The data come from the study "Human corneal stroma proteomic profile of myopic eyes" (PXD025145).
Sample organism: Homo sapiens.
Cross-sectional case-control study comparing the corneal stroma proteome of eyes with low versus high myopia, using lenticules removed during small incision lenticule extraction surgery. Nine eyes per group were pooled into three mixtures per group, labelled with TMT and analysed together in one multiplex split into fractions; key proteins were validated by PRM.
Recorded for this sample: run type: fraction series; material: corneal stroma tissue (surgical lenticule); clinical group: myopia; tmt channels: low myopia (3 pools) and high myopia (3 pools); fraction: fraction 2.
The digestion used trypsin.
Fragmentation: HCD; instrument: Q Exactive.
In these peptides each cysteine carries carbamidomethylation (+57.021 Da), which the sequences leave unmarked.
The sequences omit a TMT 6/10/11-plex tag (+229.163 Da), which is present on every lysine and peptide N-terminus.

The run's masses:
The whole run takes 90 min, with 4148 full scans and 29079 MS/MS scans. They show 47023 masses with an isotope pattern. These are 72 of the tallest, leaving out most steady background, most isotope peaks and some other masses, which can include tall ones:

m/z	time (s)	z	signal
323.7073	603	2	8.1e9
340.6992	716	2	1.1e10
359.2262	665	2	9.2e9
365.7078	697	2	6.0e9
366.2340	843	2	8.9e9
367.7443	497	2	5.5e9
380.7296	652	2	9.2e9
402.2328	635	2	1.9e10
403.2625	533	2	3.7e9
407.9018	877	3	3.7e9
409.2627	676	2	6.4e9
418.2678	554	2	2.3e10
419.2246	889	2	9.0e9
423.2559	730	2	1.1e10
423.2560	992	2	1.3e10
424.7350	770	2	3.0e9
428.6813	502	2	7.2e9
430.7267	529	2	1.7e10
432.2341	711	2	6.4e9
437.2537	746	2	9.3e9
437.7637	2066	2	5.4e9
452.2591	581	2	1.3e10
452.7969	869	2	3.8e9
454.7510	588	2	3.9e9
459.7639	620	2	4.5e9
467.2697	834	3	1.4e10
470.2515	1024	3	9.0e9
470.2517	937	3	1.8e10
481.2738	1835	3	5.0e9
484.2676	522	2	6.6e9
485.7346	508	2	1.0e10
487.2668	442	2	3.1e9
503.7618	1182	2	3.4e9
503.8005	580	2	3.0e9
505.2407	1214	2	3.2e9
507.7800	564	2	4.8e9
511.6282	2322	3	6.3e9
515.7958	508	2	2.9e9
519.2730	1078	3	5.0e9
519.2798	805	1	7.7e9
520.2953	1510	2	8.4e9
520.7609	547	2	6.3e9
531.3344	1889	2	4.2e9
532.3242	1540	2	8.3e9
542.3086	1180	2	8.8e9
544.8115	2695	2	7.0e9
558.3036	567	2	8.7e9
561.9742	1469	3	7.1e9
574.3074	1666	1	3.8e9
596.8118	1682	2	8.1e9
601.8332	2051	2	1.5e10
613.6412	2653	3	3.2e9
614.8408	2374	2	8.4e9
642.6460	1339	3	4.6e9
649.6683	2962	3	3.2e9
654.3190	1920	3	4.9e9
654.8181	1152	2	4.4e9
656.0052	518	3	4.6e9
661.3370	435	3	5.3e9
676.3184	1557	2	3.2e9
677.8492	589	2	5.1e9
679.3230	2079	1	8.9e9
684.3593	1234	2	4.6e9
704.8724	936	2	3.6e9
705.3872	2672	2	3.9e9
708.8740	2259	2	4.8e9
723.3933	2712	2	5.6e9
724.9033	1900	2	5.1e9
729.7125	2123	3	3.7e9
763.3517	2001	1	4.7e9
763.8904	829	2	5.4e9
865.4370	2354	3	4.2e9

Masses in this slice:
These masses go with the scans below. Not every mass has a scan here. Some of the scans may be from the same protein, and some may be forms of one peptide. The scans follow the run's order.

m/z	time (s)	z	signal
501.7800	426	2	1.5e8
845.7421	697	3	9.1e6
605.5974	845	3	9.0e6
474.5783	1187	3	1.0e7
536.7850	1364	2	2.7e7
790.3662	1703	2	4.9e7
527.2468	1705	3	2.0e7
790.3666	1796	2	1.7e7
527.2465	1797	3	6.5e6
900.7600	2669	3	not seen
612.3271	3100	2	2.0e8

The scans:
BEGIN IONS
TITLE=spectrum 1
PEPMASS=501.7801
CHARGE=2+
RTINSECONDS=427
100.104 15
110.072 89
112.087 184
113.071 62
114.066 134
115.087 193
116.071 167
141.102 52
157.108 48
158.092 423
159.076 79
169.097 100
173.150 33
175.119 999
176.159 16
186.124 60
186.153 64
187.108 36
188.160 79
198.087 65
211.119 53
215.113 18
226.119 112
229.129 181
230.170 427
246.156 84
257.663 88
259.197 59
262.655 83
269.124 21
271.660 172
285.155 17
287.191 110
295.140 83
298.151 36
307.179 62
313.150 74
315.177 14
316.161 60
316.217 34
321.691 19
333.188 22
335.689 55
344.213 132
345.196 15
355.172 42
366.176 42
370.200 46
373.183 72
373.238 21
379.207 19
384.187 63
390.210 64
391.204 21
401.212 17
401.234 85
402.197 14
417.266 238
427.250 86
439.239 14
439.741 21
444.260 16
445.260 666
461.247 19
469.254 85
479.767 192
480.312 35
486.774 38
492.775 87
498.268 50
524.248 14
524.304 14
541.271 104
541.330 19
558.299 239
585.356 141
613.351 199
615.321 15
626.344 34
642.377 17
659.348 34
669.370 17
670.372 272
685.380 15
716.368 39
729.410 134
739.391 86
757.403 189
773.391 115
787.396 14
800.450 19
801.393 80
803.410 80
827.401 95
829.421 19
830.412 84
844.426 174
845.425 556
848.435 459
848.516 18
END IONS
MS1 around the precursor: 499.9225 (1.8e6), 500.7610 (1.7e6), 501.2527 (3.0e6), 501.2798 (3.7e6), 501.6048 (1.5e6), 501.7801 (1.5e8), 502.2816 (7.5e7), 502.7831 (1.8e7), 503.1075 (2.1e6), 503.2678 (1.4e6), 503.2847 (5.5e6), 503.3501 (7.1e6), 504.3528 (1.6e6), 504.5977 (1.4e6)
Matches:
1) GGTPAGSAR | 99%
Source protein: Dihydropyrimidinase-related protein 3 (DPYSL3, Q14195)
Assignments: imm R-NH3 = 112.09 | int. PA-CO = 141.10 | y1-H2O = 157.11 | y1-NH3 = 158.09 | int. GT = 159.08 | int. PA = 169.10 | y1 = 175.12 | int. PAG = 226.12 | y2-NH3 = 229.13 | cleaved tag = 230.17 | y2 = 246.16 | a1 = 259.20 | b1 = 287.19 | int. PAGS = 313.15 | y3-H2O = 315.18 | y3-NH3 = 316.16 | a2 = 316.22 | y3 = 333.19 | b2 = 344.21 | y4-NH3 = 373.18 | int. PAGSA = 384.19 | y4 = 390.21 | a3 = 417.27 | b3-H2O = 427.25 | b3 = 445.26 | y5 = 461.25 | p-H2O^2 = 492.78 | b4-H2O = 524.30 | y6-NH3 = 541.27 | y6 = 558.30 | a5 = 585.36 | b5 = 613.35 | a6 = 642.38 | y7 = 659.35 | b6 = 670.37 | y8 = 716.37 | a7 = 729.41 | b7-H2O = 739.39 | b7 = 757.40

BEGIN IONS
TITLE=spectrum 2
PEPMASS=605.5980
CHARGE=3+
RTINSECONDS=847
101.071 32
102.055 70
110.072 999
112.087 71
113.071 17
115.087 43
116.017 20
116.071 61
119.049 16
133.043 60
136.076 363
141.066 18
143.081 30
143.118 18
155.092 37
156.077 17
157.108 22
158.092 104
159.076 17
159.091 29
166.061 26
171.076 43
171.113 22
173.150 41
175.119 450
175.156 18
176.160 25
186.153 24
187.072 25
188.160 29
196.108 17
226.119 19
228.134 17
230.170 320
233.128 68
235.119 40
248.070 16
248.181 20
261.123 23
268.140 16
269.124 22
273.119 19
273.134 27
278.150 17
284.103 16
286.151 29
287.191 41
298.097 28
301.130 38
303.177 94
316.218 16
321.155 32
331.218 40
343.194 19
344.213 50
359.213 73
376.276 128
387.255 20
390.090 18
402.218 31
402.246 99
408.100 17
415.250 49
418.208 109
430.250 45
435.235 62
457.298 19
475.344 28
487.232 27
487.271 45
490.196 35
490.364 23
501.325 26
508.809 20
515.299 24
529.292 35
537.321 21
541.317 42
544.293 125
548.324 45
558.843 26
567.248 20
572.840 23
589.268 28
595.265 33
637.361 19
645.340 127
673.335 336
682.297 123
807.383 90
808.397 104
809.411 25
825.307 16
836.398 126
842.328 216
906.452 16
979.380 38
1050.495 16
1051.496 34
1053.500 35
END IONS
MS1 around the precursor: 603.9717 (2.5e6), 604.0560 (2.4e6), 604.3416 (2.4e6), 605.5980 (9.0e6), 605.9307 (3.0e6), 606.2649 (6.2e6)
Matches:
1) EAGGEYHCSCPYR | 99%
Source protein: Sushi, nidogen and EGF-like domain-containing protein 1 (SNED1, Q8TER0)
Assignments: imm E = 102.06 | imm H = 110.07 | imm R-NH3 = 112.09 | imm C(cam) = 133.04 | imm Y = 136.08 | y1-H2O = 157.11 | y1-NH3 = 158.09 | int. GE-CO = 159.08 | y1 = 175.12 | int. GE = 187.07 | cleaved tag = 230.17 | int. PY-CO = 233.13 | int. CS = 248.07 | int. PY = 261.12 | int. YH-CO = 273.13 | int. HC = 298.10 | int. YH = 301.13 | y2-NH3 = 321.16 | a1 = 331.22 | b1 = 359.21 | int. CSC-H2O = 390.09 | int. CSC = 408.10 | y3-NH3 = 418.21 | b2 = 430.25 | y3 = 435.24 | b7^2 = 487.23 | b3 = 487.27 | y7^2 = 490.20 | b4 = 544.29 | b8^2 = 567.25 | y4 = 595.27 | a5 = 645.34 | b5 = 673.34 | y5 = 682.30 | y6-NH3 = 825.31 | b6 = 836.40 | y6 = 842.33 | y7 = 979.38

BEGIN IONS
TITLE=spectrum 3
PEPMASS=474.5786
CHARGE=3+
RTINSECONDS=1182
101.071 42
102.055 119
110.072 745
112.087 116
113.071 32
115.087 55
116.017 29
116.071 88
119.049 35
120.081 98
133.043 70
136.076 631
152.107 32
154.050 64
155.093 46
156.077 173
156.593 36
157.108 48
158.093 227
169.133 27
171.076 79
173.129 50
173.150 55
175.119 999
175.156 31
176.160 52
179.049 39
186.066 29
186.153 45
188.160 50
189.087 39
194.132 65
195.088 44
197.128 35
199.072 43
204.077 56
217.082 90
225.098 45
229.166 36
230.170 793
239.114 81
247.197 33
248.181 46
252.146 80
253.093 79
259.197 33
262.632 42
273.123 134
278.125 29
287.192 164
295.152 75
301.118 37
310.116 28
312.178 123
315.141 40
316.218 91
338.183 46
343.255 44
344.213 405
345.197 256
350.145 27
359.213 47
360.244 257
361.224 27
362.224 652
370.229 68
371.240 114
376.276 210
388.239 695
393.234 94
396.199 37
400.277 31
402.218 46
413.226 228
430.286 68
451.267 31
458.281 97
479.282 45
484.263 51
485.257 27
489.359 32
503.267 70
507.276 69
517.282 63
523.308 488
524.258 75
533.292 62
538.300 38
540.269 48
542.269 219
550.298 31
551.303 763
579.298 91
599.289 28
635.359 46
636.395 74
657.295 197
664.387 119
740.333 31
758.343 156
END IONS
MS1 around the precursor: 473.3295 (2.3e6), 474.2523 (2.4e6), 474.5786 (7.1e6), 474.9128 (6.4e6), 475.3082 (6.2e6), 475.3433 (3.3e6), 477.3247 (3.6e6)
Matches:
1) GTYLTDETHR | 99%
Source protein: Membrane cofactor protein (CD46, P15529)
Assignments: imm E = 102.06 | imm H = 110.07 | imm R-NH3 = 112.09 | imm Y = 136.08 | y2^2 = 156.59 | y1-H2O = 157.11 | y1-NH3 = 158.09 | y1 = 175.12 | int. TD-CO = 189.09 | int. TD-H2O = 199.07 | int. TD = 217.08 | cleaved tag = 230.17 | int. TH = 239.11 | a1 = 259.20 | y4-H2O^2 = 262.63 | b1 = 287.19 | y2-NH3 = 295.15 | y2 = 312.18 | a2 = 360.24 | b2-H2O = 370.23 | b2 = 388.24 | y3-NH3 = 396.20 | y3 = 413.23 | a3 = 523.31 | y4-H2O = 524.26 | b3-H2O = 533.29 | y4 = 542.27 | b3 = 551.30 | a4 = 636.40 | y5 = 657.30 | b4 = 664.39 | y6-H2O = 740.33 | y6 = 758.34

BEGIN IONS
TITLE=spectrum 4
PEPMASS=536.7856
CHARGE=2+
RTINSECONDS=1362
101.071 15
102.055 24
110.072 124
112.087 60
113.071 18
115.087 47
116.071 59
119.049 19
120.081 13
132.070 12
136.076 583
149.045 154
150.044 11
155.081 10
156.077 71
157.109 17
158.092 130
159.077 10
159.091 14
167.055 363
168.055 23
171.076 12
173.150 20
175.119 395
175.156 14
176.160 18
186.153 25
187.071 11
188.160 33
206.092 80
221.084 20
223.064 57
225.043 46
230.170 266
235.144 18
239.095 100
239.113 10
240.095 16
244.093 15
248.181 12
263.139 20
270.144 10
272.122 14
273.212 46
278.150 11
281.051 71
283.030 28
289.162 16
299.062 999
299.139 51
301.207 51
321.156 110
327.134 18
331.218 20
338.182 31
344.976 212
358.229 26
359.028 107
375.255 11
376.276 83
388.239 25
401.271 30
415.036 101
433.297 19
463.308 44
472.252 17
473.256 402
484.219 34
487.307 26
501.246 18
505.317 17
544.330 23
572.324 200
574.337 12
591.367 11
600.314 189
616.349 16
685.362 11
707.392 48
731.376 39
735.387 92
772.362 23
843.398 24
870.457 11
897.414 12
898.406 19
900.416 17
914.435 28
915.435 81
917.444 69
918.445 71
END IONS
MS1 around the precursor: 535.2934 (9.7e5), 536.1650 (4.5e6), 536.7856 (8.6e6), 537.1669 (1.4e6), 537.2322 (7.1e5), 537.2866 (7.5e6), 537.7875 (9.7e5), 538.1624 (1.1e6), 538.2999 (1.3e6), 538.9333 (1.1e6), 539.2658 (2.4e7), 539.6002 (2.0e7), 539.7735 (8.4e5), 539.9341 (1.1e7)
Matches:
1) AGDVYYR | 99%
Source protein: Sushi, nidogen and EGF-like domain-containing protein 1 (SNED1, Q8TER0)
Assignments: imm R-NH3 = 112.09 | imm Y = 136.08 | y1-H2O = 157.11 | y1-NH3 = 158.09 | y1 = 175.12 | cleaved tag = 230.17 | int. GDV = 272.12 | a1 = 273.21 | b1 = 301.21 | y2-NH3 = 321.16 | y2 = 338.18 | b2 = 358.23 | b3 = 473.26 | y3-NH3 = 484.22 | y3 = 501.25 | a4 = 544.33 | b4 = 572.32 | y4 = 600.31 | a5 = 707.39 | b5 = 735.39 | y6 = 772.36

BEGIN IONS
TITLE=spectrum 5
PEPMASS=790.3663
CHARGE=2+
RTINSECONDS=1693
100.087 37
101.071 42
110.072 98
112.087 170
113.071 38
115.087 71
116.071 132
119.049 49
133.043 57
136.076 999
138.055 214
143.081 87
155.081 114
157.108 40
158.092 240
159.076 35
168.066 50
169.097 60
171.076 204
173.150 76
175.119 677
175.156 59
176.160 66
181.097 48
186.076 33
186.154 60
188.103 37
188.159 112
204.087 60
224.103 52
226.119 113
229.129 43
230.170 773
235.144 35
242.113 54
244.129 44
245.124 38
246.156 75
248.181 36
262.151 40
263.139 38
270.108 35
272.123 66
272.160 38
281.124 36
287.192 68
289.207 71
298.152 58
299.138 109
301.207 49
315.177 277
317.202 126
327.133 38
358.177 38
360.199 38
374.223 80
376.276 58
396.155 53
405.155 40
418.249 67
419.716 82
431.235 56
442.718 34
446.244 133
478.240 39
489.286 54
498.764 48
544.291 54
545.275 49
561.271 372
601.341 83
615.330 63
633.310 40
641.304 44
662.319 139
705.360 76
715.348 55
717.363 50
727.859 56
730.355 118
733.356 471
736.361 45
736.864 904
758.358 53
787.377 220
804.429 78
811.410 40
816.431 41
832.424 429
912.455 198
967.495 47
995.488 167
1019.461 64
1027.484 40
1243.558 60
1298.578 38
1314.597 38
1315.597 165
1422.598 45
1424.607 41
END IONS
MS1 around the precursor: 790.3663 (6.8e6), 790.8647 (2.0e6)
Matches:
1) SEDTGIYYCSR | 99%
Assignments: imm R-NH3 = 112.09 | imm C(cam) = 133.04 | imm Y = 136.08 | y1-H2O = 157.11 | y1-NH3 = 158.09 | y1 = 175.12 | cleaved tag = 230.17 | y2-NH3 = 245.12 | y2 = 262.15 | int. TGI = 272.16 | a1 = 289.21 | b1 = 317.20 | y3-NH3 = 405.16 | a2 = 418.25 | b2 = 446.24 | b3 = 561.27 | b4 = 662.32 | a6 = 804.43 | b6 = 832.42 | a7 = 967.50 | b7 = 995.49 | y8 = 1019.46

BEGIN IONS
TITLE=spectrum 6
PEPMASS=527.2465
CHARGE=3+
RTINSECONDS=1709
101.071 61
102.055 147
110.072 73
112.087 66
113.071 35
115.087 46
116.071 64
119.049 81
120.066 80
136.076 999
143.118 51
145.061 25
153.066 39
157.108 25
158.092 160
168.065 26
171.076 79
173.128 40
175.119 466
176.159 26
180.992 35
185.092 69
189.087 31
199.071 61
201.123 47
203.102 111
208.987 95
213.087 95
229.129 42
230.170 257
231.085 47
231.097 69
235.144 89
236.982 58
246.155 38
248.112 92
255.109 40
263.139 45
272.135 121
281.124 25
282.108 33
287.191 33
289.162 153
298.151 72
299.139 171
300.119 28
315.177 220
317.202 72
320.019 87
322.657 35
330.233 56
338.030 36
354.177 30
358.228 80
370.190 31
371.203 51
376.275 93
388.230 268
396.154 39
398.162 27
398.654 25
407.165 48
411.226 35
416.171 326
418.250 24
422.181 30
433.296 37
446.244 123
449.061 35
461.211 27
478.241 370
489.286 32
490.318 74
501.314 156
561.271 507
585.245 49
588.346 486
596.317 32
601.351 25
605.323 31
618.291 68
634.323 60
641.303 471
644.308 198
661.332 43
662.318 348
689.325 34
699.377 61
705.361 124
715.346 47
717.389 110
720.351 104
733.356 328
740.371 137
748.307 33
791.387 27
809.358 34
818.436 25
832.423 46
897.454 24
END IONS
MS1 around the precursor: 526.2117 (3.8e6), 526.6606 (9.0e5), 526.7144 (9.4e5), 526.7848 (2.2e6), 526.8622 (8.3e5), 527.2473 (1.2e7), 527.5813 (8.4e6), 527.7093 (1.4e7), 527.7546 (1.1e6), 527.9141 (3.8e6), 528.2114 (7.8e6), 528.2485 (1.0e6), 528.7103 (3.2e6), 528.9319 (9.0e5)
Same neutral mass as scan 5, in a different charge state and at about the same time. The peaks in common include scan 5's b1, b2, b3, b4, b6 and y1.
Matches:
1) SEDTGIYYCSR | 99%
Assignments: imm E = 102.06 | imm R-NH3 = 112.09 | imm Y = 136.08 | y1-H2O = 157.11 | y1-NH3 = 158.09 | y1 = 175.12 | cleaved tag = 230.17 | b1 = 317.20 | a2 = 418.25 | y3 = 422.18 | b2 = 446.24 | b3 = 561.27 | y4 = 585.25 | a4 = 634.32 | b4-H2O = 644.31 | b4 = 662.32 | y5 = 748.31 | b6 = 832.42

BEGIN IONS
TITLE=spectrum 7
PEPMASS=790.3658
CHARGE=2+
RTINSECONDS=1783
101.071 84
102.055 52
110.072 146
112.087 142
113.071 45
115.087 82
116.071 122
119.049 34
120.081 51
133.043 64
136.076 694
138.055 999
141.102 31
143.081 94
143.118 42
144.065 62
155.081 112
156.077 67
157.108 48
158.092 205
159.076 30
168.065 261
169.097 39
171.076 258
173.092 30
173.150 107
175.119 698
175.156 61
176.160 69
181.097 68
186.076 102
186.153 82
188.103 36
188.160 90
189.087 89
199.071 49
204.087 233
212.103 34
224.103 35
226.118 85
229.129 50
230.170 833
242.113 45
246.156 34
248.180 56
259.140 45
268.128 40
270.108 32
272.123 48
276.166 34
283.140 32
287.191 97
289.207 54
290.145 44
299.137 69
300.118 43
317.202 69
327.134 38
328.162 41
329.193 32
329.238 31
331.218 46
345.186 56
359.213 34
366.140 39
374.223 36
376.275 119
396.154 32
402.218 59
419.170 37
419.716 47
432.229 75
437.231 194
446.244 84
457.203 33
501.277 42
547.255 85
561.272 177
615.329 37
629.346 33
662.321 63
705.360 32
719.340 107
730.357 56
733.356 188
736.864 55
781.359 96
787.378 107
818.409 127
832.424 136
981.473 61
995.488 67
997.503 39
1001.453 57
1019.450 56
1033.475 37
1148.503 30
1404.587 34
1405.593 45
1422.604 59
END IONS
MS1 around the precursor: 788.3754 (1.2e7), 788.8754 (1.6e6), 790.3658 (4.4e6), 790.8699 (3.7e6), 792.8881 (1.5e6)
The same neutral mass as scan 6, in a different charge state. The peaks in common include scan 6's b1, b2, b3, b4, b6 and y1.
Matches:
1) SEDTGIYYCSR | 99%
Assignments: imm E = 102.06 | imm R-NH3 = 112.09 | imm C(cam) = 133.04 | imm Y = 136.08 | y1-H2O = 157.11 | y1-NH3 = 158.09 | y1 = 175.12 | cleaved tag = 230.17 | a1 = 289.21 | b1 = 317.20 | b2 = 446.24 | b3 = 561.27 | b4 = 662.32 | b5 = 719.34 | p-H2O^2 = 781.36 | b6 = 832.42 | b7 = 995.49 | y8-H2O = 1001.45

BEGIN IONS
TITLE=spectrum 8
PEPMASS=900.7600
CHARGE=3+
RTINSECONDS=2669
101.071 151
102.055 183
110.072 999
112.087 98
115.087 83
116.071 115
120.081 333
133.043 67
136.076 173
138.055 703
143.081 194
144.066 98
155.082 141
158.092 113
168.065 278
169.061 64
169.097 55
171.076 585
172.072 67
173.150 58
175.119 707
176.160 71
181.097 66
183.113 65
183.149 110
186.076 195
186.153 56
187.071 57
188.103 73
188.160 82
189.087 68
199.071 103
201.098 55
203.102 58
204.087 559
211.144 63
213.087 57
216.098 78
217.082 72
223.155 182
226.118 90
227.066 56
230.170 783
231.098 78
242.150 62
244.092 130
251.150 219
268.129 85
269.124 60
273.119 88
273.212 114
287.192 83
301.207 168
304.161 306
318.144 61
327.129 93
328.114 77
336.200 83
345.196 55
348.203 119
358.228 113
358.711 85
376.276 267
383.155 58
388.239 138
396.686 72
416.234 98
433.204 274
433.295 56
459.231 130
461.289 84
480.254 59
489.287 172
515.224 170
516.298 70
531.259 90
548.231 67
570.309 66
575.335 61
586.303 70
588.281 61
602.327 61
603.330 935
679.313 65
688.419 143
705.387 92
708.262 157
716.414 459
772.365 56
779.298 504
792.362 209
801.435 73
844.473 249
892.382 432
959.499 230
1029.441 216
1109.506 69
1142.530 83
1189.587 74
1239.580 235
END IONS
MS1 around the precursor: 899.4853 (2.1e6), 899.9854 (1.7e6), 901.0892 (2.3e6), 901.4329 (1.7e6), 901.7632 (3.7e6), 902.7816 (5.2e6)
Matches:
1) ASTNIQDTEGNTPLHLACDEER | 99%
Source protein: 26S proteasome non-ATPase regulatory subunit 10 (PSMD10, O75832)
Assignments: imm Q = 101.07 | imm E = 102.06 | imm H = 110.07 | imm R-NH3 = 112.09 | imm C(cam) = 133.04 | y1-NH3 = 158.09 | int. EG-H2O = 169.06 | int. ST-H2O = 171.08 | int. GN = 172.07 | y1 = 175.12 | int. PL-CO = 183.15 | int. EG = 187.07 | int. TN-CO = 188.10 | int. ST = 189.09 | int. DT-H2O = 199.07 | int. TE-CO = 203.10 | int. PL = 211.14 | int. TE-H2O = 213.09 | int. TN = 216.10 | int. DT = 217.08 | int. LH-CO = 223.16 | cleaved tag = 230.17 | int. TE = 231.10 | int. IQ = 242.15 | int. QD = 244.09 | int. LH = 251.15 | int. GNT = 273.12 | a1 = 273.21 | b1 = 301.21 | y2 = 304.16 | int. PLH = 348.20 | b2 = 388.24 | y3 = 433.20 | a3 = 461.29 | b3 = 489.29 | y8^2 = 515.22 | y4 = 548.23 | a4 = 575.34 | b4-NH3 = 586.30 | b4 = 603.33 | a5 = 688.42 | y5 = 708.26 | b5 = 716.41 | y6 = 779.30 | b6 = 844.47 | y7 = 892.38 | b7 = 959.50 | y8 = 1029.44 | y9 = 1142.53 | b9 = 1189.59 | y10 = 1239.58

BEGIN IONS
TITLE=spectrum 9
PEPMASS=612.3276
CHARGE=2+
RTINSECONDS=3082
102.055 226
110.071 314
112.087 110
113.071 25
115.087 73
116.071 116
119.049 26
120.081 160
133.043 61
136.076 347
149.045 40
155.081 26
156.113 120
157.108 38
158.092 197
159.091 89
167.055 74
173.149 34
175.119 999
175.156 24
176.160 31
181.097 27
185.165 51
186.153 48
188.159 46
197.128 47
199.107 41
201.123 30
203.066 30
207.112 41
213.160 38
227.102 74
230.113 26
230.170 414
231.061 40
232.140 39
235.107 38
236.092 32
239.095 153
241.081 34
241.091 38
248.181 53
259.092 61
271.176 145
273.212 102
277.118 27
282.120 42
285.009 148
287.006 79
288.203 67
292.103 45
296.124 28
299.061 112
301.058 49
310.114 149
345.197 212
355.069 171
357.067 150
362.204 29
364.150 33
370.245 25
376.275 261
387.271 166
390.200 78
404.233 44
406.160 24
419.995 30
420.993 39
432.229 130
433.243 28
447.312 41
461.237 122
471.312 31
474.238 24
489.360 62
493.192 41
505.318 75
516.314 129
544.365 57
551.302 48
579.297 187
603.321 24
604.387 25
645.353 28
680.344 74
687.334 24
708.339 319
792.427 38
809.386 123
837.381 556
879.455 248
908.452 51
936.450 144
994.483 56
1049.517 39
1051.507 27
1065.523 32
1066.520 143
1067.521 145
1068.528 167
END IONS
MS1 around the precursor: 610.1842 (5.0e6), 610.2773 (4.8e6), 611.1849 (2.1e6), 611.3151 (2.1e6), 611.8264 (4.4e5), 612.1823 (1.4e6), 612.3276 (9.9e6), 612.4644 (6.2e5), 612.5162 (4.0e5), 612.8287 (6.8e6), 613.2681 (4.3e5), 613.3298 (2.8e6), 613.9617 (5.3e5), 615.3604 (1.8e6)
Matches:
1) DAYEEVIR | 50%
2) DAYEEIVR | 25%
The order of two neighbouring residues is in doubt.
Assignments for the leading candidate: imm E = 102.06 | imm R-NH3 = 112.09 | imm Y = 136.08 | y1-H2O = 157.11 | y1-NH3 = 158.09 | y1 = 175.12 | cleaved tag = 230.17 | y2-NH3 = 271.18 | y2 = 288.20 | b1 = 345.20 | int. AYE = 364.15 | y3-NH3 = 370.25 | y3 = 387.27 | int. AYEE = 493.19 | y4 = 516.31 | a3 = 551.30 | b3 = 579.30 | p-H2O^2 = 603.32 | y5 = 645.35 | a4 = 680.34 | b4 = 708.34 | a5 = 809.39 | b5 = 837.38 | y7 = 879.46 | a6 = 908.45 | b6 = 936.45

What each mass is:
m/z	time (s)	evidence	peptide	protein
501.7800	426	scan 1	GGTPAGSAR	DPYSL3
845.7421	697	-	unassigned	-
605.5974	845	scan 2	EAGGEYHCSCPYR	SNED1
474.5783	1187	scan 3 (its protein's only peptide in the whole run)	GTYLTDETHR	CD46 (rests on one peptide)
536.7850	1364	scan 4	AGDVYYR	SNED1
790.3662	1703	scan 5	SEDTGIYYCSR	-
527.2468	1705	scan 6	SEDTGIYYCSR	-
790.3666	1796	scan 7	SEDTGIYYCSR	-
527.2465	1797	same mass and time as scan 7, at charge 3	SEDTGIYYCSR	-
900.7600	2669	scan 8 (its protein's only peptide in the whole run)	ASTNIQDTEGNTPLHLACDEER	PSMD10 (rests on one peptide)
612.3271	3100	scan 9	DAYEEVIR (uncertain)	-

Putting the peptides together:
- Scans 2 and 4: 2 peptides of Sushi, nidogen and EGF-like domain-containing protein 1 (SNED1, Q8TER0). These scans cover residues 113-119 and 597-609 of its 1413 residues.